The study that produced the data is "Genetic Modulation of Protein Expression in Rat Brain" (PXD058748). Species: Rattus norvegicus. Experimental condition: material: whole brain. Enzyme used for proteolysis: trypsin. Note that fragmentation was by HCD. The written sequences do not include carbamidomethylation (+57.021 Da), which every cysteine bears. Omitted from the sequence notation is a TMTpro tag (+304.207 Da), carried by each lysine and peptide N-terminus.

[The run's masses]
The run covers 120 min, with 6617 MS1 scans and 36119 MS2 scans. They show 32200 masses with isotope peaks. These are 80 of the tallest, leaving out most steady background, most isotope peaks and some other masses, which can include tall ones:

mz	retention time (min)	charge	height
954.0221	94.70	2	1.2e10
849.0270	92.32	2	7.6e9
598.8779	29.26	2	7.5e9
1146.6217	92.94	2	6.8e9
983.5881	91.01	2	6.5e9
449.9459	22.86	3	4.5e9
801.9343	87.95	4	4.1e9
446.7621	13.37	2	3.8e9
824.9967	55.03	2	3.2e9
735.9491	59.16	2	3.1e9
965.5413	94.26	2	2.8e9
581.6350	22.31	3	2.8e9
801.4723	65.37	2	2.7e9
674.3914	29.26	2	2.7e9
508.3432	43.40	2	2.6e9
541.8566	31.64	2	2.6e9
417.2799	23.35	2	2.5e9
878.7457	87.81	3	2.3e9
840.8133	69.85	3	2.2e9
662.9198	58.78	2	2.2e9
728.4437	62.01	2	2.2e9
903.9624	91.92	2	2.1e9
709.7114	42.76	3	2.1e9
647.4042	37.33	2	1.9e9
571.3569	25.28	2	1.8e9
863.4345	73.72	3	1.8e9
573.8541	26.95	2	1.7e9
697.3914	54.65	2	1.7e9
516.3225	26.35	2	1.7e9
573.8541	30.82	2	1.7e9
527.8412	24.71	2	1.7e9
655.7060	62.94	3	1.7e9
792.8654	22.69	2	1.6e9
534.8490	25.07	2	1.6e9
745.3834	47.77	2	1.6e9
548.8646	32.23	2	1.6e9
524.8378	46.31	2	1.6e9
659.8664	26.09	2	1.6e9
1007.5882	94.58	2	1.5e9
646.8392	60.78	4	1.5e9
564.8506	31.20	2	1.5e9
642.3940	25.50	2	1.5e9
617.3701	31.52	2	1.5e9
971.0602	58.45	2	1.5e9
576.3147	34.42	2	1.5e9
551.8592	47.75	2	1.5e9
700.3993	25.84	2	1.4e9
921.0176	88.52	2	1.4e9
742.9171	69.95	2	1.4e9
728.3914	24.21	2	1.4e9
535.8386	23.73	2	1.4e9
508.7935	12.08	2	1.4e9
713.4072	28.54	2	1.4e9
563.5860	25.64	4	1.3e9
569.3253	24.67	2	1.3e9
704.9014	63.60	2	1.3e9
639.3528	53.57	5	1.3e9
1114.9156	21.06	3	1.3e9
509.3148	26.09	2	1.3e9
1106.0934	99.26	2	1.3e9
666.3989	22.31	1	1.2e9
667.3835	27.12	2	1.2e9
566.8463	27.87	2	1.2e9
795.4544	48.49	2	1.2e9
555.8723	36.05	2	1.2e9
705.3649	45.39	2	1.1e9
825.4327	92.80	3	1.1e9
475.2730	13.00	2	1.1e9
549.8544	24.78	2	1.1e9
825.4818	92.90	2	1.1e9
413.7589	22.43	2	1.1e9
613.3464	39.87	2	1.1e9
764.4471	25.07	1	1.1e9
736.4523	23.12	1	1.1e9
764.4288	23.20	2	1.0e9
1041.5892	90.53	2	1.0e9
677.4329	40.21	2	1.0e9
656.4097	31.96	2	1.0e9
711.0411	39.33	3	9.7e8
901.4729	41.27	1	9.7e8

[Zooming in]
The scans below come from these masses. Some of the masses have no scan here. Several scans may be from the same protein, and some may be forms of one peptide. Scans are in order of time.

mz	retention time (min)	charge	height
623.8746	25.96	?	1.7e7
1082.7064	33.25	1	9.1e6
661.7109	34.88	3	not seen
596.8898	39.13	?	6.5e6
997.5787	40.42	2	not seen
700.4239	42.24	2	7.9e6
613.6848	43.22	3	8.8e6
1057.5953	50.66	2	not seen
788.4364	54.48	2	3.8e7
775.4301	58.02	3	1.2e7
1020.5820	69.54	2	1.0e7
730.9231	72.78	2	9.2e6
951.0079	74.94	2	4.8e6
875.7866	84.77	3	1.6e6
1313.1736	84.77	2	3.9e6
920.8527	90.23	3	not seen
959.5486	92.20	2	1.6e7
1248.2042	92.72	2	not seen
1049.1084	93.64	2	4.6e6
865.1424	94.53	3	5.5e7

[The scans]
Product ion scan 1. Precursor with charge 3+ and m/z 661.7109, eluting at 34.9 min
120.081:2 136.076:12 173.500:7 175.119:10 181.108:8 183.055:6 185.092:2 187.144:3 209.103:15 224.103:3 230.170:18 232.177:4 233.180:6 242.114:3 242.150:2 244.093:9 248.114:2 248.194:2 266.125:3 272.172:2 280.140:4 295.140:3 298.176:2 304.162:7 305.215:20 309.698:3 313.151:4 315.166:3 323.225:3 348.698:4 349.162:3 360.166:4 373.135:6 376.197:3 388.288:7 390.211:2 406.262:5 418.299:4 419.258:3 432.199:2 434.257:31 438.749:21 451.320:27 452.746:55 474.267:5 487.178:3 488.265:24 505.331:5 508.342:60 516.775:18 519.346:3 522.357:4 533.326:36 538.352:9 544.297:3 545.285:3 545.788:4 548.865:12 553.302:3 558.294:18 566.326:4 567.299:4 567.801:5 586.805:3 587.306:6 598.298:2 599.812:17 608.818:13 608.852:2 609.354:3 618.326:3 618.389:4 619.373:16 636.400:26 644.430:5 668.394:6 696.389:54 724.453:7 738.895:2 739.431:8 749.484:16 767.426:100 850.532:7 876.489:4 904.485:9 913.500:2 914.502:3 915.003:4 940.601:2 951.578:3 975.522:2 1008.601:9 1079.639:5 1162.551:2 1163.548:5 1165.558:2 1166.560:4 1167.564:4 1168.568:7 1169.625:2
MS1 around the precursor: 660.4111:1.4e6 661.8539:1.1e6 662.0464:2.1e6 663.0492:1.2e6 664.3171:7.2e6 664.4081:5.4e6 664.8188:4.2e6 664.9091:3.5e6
Sequence: EVYAHAGTTLQGK
Probability correct: 99%
Peak identities:
136.076	imm(Y)
181.108	int AH-CO
209.103	int AH
242.150	int LQ
266.125	int HAG
280.140	int AHA
305.215	cleaved tag
406.262	a1
434.257	b1
451.320	y1
452.746	b5(2+)
488.265	b6(2+)
505.331	a2
508.342	y2
516.775	b7(2+)
533.326	b2
558.294	b8-H2O(2+)
567.299	b8(2+)
567.801	b8(2+) iso1
608.818	b9-H2O(2+)
608.852	y9(2+)
609.354	y9(2+) iso1
618.389	y3-H2O
619.373	y3-NH3
636.400	y3
668.394	a3
696.389	b3
739.431	a4
749.484	y4
767.426	b4
850.532	y5
876.489	a5
904.485	b5
951.578	y6
975.522	b6
1008.601	y7
1079.639	y8

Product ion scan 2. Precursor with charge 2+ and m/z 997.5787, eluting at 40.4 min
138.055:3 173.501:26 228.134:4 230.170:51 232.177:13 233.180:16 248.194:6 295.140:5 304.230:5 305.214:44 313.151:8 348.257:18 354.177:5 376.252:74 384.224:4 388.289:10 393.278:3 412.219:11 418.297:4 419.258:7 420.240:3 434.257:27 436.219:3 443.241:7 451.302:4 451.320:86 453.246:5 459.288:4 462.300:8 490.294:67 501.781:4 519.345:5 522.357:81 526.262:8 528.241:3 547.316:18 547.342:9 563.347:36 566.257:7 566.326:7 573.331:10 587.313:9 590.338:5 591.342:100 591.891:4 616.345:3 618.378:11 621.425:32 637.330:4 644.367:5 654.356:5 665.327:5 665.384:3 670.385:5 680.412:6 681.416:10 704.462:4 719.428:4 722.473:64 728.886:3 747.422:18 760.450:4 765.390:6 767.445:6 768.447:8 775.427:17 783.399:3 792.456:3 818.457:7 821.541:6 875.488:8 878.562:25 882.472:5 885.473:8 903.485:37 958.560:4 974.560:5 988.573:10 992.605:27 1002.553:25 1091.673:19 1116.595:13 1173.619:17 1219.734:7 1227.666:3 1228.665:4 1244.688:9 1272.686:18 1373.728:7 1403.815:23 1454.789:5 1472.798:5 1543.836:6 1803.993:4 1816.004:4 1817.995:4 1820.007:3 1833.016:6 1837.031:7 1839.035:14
Sequence: ANTPSQVNGVTVAK
Probability correct: 99%
Peak identities:
228.134	int QV
295.140	int NTP-H2O
305.214	cleaved tag
313.151	int NTP
348.257	a1
376.252	b1
412.219	int PSQV
451.320	y1
462.300	a2
490.294	b2
522.357	y2
526.262	int PSQVN
563.347	a3
573.331	b3-H2O
591.342	b3
621.425	y3
670.385	b4-H2O
704.462	y4-H2O
722.473	y4
775.427	b5
821.541	y5
875.488	a6
878.562	y6
885.473	b6-H2O
903.485	b6
974.560	a7
988.573	parent-H2O(2+)
992.605	y7
1002.553	b7
1091.673	y8
1116.595	b8
1173.619	b9
1219.734	y9
1244.688	a10
1272.686	b10
1373.728	b11
1403.815	y11
1454.789	b12-H2O
1472.798	b12
1543.836	b13

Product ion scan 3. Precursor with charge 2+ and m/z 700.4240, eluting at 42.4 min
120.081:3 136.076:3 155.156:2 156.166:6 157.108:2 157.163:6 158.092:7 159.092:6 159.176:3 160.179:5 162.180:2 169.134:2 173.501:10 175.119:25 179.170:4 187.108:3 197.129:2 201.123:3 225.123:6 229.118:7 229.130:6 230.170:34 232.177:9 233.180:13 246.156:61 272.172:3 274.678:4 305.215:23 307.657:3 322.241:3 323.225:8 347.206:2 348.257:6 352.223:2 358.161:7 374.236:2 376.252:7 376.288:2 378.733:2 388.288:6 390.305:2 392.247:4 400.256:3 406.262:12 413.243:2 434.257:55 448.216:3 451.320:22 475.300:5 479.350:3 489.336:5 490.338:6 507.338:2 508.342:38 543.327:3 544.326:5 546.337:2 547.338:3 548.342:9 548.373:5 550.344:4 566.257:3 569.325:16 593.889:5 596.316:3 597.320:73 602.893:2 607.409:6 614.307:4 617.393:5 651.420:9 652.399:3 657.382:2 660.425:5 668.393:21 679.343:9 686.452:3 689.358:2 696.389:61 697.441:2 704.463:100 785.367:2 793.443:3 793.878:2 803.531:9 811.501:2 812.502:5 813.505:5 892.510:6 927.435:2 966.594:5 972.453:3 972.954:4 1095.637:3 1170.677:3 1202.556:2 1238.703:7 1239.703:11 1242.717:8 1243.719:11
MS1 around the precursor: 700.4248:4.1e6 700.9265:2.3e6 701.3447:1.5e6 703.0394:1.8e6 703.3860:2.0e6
Sequence: EYVPVGK
Probability correct: 99%
Peak identities:
136.076	imm(Y)
169.134	int VP-CO
197.129	int VP
305.215	cleaved tag
406.262	a1
434.257	b1
451.320	y1
508.342	y2
569.325	a2
597.320	b2
607.409	y3
668.393	a3
686.452	y4-H2O
696.389	b3
704.463	y4
793.443	b4
803.531	y5
892.510	b5
966.594	y6

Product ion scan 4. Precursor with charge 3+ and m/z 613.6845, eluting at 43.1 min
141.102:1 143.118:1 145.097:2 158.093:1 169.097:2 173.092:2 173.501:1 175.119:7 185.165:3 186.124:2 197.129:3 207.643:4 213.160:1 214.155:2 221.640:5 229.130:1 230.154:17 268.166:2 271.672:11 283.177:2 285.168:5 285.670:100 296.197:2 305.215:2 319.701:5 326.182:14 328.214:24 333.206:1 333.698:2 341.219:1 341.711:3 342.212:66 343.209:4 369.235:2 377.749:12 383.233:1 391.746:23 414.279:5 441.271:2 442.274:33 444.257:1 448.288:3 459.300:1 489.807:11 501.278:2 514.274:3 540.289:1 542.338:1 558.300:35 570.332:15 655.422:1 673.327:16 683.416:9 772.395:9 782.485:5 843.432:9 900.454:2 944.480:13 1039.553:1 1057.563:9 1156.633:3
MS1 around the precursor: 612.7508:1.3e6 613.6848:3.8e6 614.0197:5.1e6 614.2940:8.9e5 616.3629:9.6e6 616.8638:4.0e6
Sequence: HQLVLTAVDGGTPAR
Probability correct: 99%
Peak identities:
141.102	int PA-CO
145.097	int TA-CO
158.093	y1-NH3
169.097	int PA
173.092	int TA
175.119	y1
185.165	int LV-CO
213.160	int LV
221.640	b1(2+)
229.130	y2-NH3
285.670	b2(2+)
305.215	cleaved tag
326.182	y3-NH3
333.206	b3-H2O(2+)
333.698	b3-NH3(2+)
341.219	int QLV
342.212	b3(2+)
343.209	y3
383.233	b4-NH3(2+)
391.746	b4(2+)
414.279	a1
442.274	b1
444.257	y4
448.288	b5(2+)
489.807	b6-H2O(2+)
501.278	y5
540.289	y6-H2O
542.338	a2
558.300	y6
570.332	b2
655.422	a3
673.327	y7
683.416	b3
772.395	y8
782.485	b4
843.432	y9
944.480	y10
1039.553	y11-H2O
1057.563	y11
1156.633	y12

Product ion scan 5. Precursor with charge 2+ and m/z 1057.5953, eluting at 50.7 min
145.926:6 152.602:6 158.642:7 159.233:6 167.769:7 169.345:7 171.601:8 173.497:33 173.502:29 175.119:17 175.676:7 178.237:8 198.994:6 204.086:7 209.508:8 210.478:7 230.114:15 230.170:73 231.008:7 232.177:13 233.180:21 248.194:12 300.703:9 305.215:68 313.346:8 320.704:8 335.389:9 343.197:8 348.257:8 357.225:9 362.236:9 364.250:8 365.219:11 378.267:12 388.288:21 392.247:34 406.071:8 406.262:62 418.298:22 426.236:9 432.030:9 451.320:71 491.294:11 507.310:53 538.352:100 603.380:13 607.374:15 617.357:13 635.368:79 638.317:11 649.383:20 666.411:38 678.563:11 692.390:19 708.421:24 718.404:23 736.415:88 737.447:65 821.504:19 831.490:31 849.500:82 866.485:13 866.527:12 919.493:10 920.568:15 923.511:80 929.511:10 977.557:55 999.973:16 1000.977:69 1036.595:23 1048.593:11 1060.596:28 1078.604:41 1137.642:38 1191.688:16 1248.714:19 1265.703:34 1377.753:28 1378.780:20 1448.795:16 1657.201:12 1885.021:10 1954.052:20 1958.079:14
Sequence: TTQTLQTLGEAQSK
Probability correct: 90%
Peak identities:
230.114	int TQ
305.215	cleaved tag
343.197	int QTL
378.267	a1
406.262	b1
451.320	y1
507.310	b2
538.352	y2
607.374	a3
617.357	b3-H2O
635.368	b3
649.383	y3-NH3
666.411	y3
708.421	a4
718.404	b4-H2O
736.415	b4
737.447	y4
821.504	a5
831.490	b5-H2O
849.500	b5
866.485	y5
923.511	y6
977.557	b6
1036.595	y7
1048.593	parent-H2O(2+)
1060.596	b7-H2O
1078.604	b7
1137.642	y8
1191.688	b8
1248.714	b9
1265.703	y9
1377.753	b10
1378.780	y10
1448.795	b11

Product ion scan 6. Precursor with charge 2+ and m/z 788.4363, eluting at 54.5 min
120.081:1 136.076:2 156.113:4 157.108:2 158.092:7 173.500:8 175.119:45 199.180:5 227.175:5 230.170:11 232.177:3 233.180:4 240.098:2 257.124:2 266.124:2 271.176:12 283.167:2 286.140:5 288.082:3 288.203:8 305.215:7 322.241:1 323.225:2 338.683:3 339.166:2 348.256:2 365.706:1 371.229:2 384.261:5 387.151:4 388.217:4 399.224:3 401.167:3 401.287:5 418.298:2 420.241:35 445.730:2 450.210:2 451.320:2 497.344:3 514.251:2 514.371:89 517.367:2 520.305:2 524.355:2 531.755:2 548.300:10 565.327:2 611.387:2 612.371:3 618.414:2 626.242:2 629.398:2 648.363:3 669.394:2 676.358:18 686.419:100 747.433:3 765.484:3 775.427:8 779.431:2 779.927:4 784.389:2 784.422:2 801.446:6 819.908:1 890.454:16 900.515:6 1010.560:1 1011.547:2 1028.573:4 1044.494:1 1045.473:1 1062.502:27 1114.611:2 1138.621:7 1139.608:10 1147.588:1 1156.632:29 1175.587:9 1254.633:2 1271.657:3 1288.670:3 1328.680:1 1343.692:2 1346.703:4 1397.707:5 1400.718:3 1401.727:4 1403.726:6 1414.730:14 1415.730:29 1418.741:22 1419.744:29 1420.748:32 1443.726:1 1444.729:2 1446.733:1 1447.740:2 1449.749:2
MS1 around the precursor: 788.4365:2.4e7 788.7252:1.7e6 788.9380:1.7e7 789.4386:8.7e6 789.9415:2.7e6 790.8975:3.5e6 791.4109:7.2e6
Sequence: DQQVDGDLLLR
Probability correct: 99%
Peak identities:
157.108	y1-H2O
158.092	y1-NH3
175.119	y1
199.180	int LL-CO
227.175	int LL
257.124	int QQ
271.176	y2-NH3
286.140	int GDL
288.082	int DGD
288.203	y2
305.215	cleaved tag
384.261	y3-NH3
387.151	int VDGD
399.224	int GDLL
401.167	int DGDL
401.287	y3
420.241	b1
497.344	y4-NH3
514.371	y4
520.305	a2
548.300	b2
611.387	y5-H2O
612.371	y5-NH3
629.398	y5
648.363	a3
669.394	y6-NH3
676.358	b3
686.419	y6
747.433	a4
775.427	b4
779.431	parent-H2O(2+)
779.927	parent-NH3(2+)
784.422	y7-NH3
801.446	y7
890.454	b5
900.515	y8
1010.560	y9-H2O
1011.547	y9-NH3
1028.573	y9
1044.494	b7-H2O
1045.473	b7-NH3
1062.502	b7
1138.621	y10-H2O
1139.608	y10-NH3
1147.588	a8
1156.632	y10
1175.587	b8
1288.670	b9

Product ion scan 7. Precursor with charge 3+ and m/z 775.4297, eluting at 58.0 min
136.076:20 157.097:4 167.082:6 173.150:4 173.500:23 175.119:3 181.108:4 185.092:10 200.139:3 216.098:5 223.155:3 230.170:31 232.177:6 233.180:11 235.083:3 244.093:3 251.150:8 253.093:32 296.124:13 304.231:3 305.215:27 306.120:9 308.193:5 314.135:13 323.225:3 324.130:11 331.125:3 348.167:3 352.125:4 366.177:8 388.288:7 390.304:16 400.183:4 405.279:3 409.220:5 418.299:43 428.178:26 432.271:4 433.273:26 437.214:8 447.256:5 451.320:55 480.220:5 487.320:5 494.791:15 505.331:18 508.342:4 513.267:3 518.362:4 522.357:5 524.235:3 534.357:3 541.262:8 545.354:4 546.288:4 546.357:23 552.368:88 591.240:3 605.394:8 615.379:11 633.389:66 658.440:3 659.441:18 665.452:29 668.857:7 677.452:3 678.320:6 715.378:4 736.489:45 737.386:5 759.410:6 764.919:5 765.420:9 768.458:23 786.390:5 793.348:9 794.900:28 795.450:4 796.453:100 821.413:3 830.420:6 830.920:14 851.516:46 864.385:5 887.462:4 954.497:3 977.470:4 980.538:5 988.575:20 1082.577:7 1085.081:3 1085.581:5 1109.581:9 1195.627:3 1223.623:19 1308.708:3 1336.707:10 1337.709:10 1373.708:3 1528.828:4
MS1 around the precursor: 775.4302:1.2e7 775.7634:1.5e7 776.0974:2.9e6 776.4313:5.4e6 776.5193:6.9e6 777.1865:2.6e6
Sequence: LSQYPSENLHDAITK
Probability correct: 99%
Peak identities:
136.076	imm(Y)
157.097	int PS-CO
167.082	int PS-H2O
185.092	int PS
216.098	int SQ
223.155	int LH-CO
244.093	int EN
251.150	int LH
253.093	int HD
296.124	int PSE-H2O
305.215	cleaved tag
314.135	int PSE
324.130	int HDA
331.125	int SEN
366.177	int LHD
390.304	a1
418.299	b1
428.178	int PSEN
437.214	int LHDA
451.320	y1
480.220	int NLHD
487.320	b2-H2O
494.791	y6(2+)
505.331	b2
534.357	y2-H2O
541.262	int PSENL
552.368	y2
605.394	a3
615.379	b3-H2O
633.389	b3
665.452	y3
678.320	int PSENLH
736.489	y4
737.386	b10(2+)
764.919	y11(2+)
768.458	a4
786.390	b11-NH3(2+)
794.900	b11(2+)
796.453	b4
821.413	b12-H2O(2+)
830.420	b12(2+)
851.516	y5
980.538	b6
988.575	y6
1109.581	b7
1195.627	a8
1223.623	b8
1308.708	a9
1336.707	b9
1337.709	b9 iso1
1528.828	y11

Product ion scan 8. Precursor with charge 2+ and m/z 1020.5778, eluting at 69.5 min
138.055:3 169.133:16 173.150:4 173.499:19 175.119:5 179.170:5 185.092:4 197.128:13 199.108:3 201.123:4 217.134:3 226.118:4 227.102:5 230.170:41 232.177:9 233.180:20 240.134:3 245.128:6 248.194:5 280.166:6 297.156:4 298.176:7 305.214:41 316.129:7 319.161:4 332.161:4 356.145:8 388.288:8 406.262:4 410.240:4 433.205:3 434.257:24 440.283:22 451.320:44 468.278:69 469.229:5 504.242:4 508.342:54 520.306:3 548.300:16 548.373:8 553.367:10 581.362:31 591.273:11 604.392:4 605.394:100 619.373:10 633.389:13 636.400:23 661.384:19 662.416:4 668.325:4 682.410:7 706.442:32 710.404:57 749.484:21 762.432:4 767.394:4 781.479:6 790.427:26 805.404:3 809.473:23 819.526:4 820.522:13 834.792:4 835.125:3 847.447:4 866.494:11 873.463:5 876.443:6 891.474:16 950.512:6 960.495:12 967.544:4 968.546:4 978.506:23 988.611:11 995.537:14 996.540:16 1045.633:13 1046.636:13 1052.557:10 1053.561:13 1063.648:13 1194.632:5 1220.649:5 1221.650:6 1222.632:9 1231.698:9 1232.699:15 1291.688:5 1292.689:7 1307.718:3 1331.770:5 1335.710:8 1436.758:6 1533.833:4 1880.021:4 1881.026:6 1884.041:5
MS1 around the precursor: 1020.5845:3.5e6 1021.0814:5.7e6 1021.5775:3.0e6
Sequence: YIEVGEGPAALQGK
Probability correct: 90%
Peak identities:
226.118	int GPA
240.134	int PAA
297.156	int GPAA
305.214	cleaved tag
440.283	a1
451.320	y1
468.278	b1
508.342	y2
553.367	a2
581.362	b2
619.373	y3-NH3
636.400	y3
682.410	a3
710.404	b3
749.484	y4
781.479	a4
809.473	b4
820.522	y5
866.494	b5
967.544	a6
968.546	a6 iso1
988.611	y7
995.537	b6
996.540	b6 iso1
1045.633	y8
1046.636	y8 iso1
1052.557	b7
1053.561	b7 iso1
1220.649	b9
1221.650	b9 iso1
1231.698	y10
1291.688	b10
1292.689	b10 iso1

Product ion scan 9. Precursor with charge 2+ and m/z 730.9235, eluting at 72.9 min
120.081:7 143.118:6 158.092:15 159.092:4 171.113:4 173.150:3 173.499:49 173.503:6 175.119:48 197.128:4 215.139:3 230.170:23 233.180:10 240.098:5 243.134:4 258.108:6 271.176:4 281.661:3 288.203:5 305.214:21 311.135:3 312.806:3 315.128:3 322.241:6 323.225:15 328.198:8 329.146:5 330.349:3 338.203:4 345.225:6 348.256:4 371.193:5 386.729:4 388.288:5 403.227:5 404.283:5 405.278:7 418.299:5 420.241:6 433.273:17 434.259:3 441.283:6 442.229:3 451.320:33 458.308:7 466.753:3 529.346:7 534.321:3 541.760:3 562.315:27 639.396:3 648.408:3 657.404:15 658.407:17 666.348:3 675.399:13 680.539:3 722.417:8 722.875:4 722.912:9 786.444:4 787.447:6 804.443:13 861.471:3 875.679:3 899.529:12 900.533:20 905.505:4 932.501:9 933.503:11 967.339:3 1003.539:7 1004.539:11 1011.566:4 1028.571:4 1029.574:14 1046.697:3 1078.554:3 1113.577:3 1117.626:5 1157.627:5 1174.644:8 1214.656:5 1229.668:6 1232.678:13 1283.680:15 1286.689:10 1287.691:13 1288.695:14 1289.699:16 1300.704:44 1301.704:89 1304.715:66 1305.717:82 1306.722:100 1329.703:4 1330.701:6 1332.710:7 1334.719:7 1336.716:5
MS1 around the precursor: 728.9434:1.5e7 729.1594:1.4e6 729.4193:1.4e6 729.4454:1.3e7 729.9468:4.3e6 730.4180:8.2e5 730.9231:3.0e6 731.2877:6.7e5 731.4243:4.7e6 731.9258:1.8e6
Sequence: QELEQALGIR
Probability correct: 99%
Peak identities:
158.092	y1-NH3
175.119	y1
271.176	y2-NH3
288.203	y2
305.214	cleaved tag
311.135	int EQA-H2O
328.198	y3-NH3
329.146	int EQA
345.225	y3
371.193	int LEQ
405.278	a1
433.273	b1
441.283	y4-NH3
442.229	int LEQA
458.308	y4
529.346	y5
534.321	a2
562.315	b2
657.404	y6
675.399	b3
722.417	parent-NH3(2+)
786.444	y7
804.443	b4
899.529	y8
932.501	b5
933.503	b5 iso1
1003.539	b6
1028.571	y9

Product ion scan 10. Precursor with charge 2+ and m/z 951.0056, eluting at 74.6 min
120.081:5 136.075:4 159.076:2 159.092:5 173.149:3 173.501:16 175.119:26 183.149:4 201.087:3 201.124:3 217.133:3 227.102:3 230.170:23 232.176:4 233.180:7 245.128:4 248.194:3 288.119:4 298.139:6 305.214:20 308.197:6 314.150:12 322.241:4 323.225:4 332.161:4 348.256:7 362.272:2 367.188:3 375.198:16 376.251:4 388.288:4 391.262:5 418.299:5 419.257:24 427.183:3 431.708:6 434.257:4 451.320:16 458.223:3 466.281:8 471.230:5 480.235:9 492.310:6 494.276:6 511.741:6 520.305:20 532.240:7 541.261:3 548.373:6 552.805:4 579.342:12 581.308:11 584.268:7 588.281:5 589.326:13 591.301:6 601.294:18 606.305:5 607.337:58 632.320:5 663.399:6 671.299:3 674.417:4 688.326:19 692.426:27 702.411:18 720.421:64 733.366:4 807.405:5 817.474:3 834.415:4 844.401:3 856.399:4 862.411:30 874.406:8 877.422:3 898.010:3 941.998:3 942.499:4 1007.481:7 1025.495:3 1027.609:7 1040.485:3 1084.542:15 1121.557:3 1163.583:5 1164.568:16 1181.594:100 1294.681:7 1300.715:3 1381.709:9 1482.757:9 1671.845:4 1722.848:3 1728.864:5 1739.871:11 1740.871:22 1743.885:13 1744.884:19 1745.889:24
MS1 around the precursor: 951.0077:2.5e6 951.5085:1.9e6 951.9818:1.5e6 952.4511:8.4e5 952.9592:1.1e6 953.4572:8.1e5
Sequence: NTSLPPLWSPEAER
Probability correct: 99%
Peak identities:
159.092	imm(W)
175.119	y1
201.087	int EA
201.124	int SL
227.102	int PE
298.139	int PEA
305.214	cleaved tag
308.197	int LPP
375.198	y3
391.262	a1
419.257	b1
427.183	int PEAE
492.310	a2
494.276	int PPLW
520.305	b2
579.342	a3
581.308	int PPLWS
584.268	y5-NH3
589.326	b3-H2O
591.301	y10(2+)
601.294	y5
607.337	b3
671.299	y6-NH3
688.326	y6
692.426	a4
702.411	b4-H2O
720.421	b4
733.366	y13-NH3(2+)
817.474	b5
856.399	y7-H2O
874.406	y7
941.998	parent-H2O(2+)
942.499	parent-NH3(2+)
1027.609	b7
1084.542	y9
1163.583	y10-H2O
1164.568	y10-NH3
1181.594	y10
1294.681	y11
1300.715	b9
1381.709	y12
1482.757	y13

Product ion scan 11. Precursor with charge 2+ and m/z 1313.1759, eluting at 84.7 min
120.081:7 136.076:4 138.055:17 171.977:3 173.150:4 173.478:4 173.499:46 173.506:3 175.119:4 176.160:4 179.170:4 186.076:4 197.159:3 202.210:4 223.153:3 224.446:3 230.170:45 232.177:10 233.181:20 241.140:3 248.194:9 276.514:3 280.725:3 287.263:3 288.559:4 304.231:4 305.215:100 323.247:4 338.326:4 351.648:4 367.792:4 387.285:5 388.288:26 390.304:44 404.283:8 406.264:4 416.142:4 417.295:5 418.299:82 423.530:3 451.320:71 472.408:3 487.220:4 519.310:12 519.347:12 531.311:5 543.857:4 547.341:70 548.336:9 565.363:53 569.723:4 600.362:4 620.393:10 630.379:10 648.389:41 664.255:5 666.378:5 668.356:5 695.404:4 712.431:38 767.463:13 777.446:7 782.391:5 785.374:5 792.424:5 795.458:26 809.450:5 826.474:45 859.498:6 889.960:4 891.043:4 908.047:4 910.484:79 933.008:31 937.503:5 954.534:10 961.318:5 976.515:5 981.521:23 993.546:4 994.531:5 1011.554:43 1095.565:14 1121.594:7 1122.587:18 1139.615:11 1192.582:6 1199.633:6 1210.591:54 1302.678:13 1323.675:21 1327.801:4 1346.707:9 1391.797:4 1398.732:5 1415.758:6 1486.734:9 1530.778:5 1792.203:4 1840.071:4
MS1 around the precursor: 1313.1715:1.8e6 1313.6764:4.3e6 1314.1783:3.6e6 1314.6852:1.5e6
Sequence: LETFDANDLYQGQNFNK
Probability correct: 99%
Peak identities:
120.081	imm(F)
136.076	imm(Y)
305.215	cleaved tag
390.304	a1
416.142	int DAND
418.299	b1
451.320	y1
519.347	a2
547.341	b2
548.336	y2-NH3
565.363	y2
620.393	a3
630.379	b3-H2O
648.389	b3
695.404	y3-NH3
712.431	y3
767.463	a4
777.446	b4-H2O
795.458	b4
809.450	y4-NH3
826.474	y4
910.484	b5
937.503	y5-NH3
954.534	y5
981.521	b6
994.531	y6-NH3
1011.554	y6
1095.565	b7
1122.587	y7-NH3
1139.615	y7
1192.582	b8-H2O
1210.591	b8
1302.678	y8
1323.675	b9
1398.732	y9-NH3
1415.758	y9
1486.734	b10
1530.778	y10

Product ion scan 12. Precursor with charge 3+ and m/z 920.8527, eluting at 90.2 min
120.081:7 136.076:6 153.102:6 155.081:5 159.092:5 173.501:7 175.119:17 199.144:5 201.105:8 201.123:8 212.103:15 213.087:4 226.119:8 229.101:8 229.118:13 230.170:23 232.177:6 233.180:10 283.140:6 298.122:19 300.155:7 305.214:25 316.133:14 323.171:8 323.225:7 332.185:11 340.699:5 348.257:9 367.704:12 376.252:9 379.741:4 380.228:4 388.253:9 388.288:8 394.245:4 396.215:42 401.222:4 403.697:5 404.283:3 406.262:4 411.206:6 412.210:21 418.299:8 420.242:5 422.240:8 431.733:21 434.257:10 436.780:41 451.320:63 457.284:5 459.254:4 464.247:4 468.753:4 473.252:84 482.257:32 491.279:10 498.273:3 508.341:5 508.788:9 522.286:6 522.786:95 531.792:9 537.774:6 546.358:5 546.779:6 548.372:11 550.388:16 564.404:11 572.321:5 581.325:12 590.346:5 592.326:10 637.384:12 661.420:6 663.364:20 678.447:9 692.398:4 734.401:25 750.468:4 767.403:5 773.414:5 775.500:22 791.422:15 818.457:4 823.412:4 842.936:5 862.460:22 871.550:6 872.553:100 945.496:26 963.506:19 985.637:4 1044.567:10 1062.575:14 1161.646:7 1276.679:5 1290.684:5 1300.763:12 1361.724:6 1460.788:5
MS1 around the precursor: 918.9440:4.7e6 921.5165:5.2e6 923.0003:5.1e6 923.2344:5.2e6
Sequence: GTEAAGATVVEAVPMSLPPQVK
Probability correct: 98%
Peak identities:
298.122	int PMS-H2O
300.155	int VEA
305.214	cleaved tag
316.133	int PMS
323.171	int PPQ
379.741	y4-NH3(2+)
388.253	y4(2+)
422.240	int PPQV
436.780	y5(2+)
451.320	y1
550.388	y2
592.326	b3
661.420	y3-NH3
663.364	b4
678.447	y3
734.401	b5
773.414	b6-H2O
775.500	y4
791.422	b6
862.460	b7
872.553	y5
945.496	b8-H2O
963.506	b8
985.637	y6
1044.567	b9-H2O
1062.575	b9
1161.646	b10
1290.684	b11
1300.763	y9
1361.724	b12
1460.788	b13
Apparently also in the isolation window: ADVVESWIGEK (2+, m/z 921.02): b2 491.279, b3 590.346, y3 637.384, y4 750.468, b5 818.457

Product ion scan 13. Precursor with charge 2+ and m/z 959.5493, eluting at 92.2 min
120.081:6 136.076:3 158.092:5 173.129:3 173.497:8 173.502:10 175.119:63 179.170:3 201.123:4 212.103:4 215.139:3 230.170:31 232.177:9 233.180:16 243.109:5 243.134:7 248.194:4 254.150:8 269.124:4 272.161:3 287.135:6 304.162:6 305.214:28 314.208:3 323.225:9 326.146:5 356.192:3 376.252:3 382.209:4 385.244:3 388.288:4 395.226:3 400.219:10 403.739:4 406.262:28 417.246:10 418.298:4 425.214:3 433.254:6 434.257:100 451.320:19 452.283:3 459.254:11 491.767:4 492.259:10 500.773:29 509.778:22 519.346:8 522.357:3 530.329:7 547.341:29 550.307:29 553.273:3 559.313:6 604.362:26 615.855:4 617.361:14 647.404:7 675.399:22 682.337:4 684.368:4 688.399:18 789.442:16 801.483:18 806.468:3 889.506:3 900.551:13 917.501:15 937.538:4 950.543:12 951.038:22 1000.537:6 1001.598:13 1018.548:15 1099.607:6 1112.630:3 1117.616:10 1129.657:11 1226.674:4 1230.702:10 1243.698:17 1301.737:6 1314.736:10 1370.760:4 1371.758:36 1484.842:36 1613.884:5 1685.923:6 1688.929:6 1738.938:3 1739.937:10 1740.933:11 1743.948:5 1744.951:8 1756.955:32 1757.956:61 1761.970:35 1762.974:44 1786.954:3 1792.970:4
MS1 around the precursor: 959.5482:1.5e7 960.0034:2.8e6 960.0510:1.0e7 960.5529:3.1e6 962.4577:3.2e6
Sequence: ELGANQTVIASILER
Probability correct: 99%
Peak identities:
158.092	y1-NH3
173.129	int TV-CO
175.119	y1
201.123	int TV
215.139	int LE-CO
243.109	int NQ
243.134	int LE
254.150	int IAS-H2O
272.161	int IAS
287.135	y2-NH3
304.162	y2
305.214	cleaved tag
314.208	int TVI
356.192	int LGAN
385.244	int TVIA
400.219	y3-NH3
406.262	a1
417.246	y3
434.257	b1
519.346	a2
530.329	y4
547.341	b2
604.362	b3
617.361	y5
647.404	a4
675.399	b4
688.399	y6
789.442	b5
801.483	y7
889.506	a6
900.551	y8
917.501	b6
950.543	parent-H2O(2+)
951.038	parent-NH3(2+)
1000.537	b7-H2O
1001.598	y9
1018.548	b7
1099.607	b8-H2O
1112.630	y10-NH3
1117.616	b8
1129.657	y10
1226.674	y11-NH3
1230.702	b9
1243.698	y11
1301.737	b10
1314.736	y12
1370.760	b11-H2O
1371.758	y13
1484.842	y14

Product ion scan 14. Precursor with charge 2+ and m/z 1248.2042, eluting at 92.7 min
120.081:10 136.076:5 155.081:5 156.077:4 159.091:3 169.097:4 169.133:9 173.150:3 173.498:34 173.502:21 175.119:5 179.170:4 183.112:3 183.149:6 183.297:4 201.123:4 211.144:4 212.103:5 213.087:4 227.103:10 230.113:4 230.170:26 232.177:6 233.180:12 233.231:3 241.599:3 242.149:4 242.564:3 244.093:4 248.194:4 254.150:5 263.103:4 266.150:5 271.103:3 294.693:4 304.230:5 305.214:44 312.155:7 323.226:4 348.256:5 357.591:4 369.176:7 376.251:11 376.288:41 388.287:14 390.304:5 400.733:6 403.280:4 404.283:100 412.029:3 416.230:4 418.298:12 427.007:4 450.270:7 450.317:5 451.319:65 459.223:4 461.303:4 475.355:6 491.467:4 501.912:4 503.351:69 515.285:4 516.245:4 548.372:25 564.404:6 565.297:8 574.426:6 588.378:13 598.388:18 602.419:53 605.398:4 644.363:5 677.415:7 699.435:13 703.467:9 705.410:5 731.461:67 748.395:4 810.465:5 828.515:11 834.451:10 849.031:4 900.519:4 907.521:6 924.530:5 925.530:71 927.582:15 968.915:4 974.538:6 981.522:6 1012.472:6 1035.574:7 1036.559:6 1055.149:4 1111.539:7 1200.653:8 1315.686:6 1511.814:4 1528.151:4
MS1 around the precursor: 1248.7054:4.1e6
Sequence: VVVEPVGPVDFQPETFK
Probability correct: 99%
Peak identities:
120.081	imm(F)
155.081	int GP
227.103	int EP
254.150	int PVG
263.103	int DF
305.214	cleaved tag
312.155	int PVD
369.176	int GPVD
376.288	a1
404.283	b1
450.270	int PVGPV
451.319	y1
459.223	int PVDF
475.355	a2
503.351	b2
565.297	int PVGPVD
574.426	a3
598.388	y2
602.419	b3
699.435	y3
703.467	a4
731.461	b4
810.465	y4-H2O
828.515	b5
834.451	y12(2+)
907.521	y5-H2O
925.530	y5
927.582	b6
1035.574	y6-H2O
1036.559	y6-NH3
1200.653	y7
1315.686	y8
1511.814	y10

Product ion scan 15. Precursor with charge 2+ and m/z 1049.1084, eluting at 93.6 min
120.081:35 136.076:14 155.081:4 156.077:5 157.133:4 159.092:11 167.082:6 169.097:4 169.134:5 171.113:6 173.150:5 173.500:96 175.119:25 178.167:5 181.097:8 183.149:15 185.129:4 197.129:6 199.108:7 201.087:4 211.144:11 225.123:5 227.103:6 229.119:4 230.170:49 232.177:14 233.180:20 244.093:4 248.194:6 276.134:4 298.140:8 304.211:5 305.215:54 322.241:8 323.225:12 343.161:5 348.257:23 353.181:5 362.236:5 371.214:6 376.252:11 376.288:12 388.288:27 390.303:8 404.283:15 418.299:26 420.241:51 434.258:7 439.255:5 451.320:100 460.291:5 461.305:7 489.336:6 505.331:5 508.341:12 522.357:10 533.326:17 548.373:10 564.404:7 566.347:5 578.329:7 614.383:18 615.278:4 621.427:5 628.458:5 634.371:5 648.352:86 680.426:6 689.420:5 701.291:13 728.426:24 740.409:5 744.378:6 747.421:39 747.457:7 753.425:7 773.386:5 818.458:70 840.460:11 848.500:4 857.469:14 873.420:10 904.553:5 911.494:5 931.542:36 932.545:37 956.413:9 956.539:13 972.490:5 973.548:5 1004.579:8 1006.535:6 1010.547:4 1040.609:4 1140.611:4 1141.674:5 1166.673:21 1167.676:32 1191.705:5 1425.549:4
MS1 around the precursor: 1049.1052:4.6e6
Sequence: DLDVALPIVENYK
Probability correct: 99%
Peak identities:
136.076	imm(Y)
305.215	cleaved tag
343.161	int VEN
420.241	b1
439.255	int PIVE
451.320	y1
505.331	a2
533.326	b2
614.383	y2
648.352	b3
728.426	y3
747.421	b4
818.458	b5
857.469	y4
931.542	b6
932.545	b6 iso1
956.539	y5
1141.674	b8
1166.673	y7

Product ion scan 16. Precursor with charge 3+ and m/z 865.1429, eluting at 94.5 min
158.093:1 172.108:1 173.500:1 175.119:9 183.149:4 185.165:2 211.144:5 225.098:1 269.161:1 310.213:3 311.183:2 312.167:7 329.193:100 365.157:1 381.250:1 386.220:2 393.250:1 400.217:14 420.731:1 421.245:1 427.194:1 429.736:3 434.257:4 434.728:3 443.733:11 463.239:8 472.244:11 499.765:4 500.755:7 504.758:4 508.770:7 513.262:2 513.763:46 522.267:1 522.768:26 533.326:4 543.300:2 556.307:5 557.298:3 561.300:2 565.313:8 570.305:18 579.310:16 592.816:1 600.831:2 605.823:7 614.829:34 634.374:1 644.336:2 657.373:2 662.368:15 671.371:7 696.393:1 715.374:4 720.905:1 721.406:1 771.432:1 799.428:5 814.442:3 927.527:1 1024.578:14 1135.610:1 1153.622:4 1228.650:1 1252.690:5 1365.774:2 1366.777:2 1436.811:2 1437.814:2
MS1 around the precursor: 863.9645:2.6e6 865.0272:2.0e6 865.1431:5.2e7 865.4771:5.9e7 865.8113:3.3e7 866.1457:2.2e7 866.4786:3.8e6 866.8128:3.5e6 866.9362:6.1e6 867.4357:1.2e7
Sequence: EVEHSGTLALVEPLVASLDPGR
Probability correct: 99%
Peak identities:
158.093	y1-NH3
175.119	y1
183.149	int PL-CO
211.144	int PL
225.098	int HS
310.213	int PLV
311.183	y3-H2O
312.167	y3-NH3
329.193	y3
381.250	int PLVA
400.217	b4(2+)
427.194	y4-NH3
434.257	b1
434.728	b5-H2O(2+)
443.733	b5(2+)
463.239	b6-H2O(2+)
472.244	b6(2+)
513.763	b7-H2O(2+)
522.768	b7(2+)
533.326	b2
570.305	b8-H2O(2+)
579.310	b8(2+)
605.823	b9-H2O(2+)
614.829	b9(2+)
634.374	a3
644.336	y6
662.368	b3
671.371	b10(2+)
715.374	y7
720.905	b11(2+)
721.406	b11(2+) iso1
771.432	a4
799.428	b4
814.442	y8
927.527	y9
1024.578	y10
1135.610	y11-H2O
1153.622	y11
1228.650	b9
1252.690	y12
1365.774	y13
1366.777	y13 iso1
1436.811	y14
1437.814	y14 iso1

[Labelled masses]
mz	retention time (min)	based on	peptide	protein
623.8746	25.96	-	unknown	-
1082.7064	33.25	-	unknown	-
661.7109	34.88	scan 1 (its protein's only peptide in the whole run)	EVYAHAGTTLQGK	Klhl22 (rests on one peptide)
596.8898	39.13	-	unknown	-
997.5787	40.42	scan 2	ANTPSQVNGVTVAK	Mybbp1a
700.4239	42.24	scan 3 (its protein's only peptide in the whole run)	EYVPVGK	Stbd1 (rests on one peptide)
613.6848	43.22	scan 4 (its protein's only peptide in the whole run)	HQLVLTAVDGGTPAR	Pcdhgc5 (rests on one peptide)
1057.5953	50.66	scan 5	TTQTLQTLGEAQSK	Mybbp1a
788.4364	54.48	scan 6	DQQVDGDLLLR	Sarm1
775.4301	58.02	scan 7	LSQYPSENLHDAITK	Vwa8
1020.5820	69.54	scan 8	YIEVGEGPAALQGK	Arhgap32
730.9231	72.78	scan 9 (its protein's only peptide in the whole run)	QELEQALGIR	Smarcd1 (rests on one peptide)
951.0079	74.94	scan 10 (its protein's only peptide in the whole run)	NTSLPPLWSPEAER	Nup153 (rests on one peptide)
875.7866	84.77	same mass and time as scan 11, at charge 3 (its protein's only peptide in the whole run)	LETFDANDLYQGQNFNK	Arhgef7 (rests on one peptide)
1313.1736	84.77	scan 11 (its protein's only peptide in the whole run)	LETFDANDLYQGQNFNK	Arhgef7 (rests on one peptide)
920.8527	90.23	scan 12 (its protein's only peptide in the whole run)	GTEAAGATVVEAVPMSLPPQVK	Serpina1 (rests on one peptide)
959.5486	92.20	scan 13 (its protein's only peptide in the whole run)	ELGANQTVIASILER	Mterf2 (rests on one peptide)
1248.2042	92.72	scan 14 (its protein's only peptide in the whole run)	VVVEPVGPVDFQPETFK	Mrpl37 (rests on one peptide)
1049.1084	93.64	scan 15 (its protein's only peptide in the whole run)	DLDVALPIVENYK	Tatdn3 (rests on one peptide)
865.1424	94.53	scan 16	EVEHSGTLALVEPLVASLDPGR	Sarm1

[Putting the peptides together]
- Scans 2 and 5: 2 peptides of Myb-binding protein 1A (Mybbp1a, O35821). These scans cover residues 1062-1075 and 1232-1245 of its 1344 residues.
- Scans 6 and 16: 2 peptides of NAD(+) hydrolase SARM1 (Sarm1, D3ZUM2). These scans cover residues 286-307 and 435-445 of its 724 residues.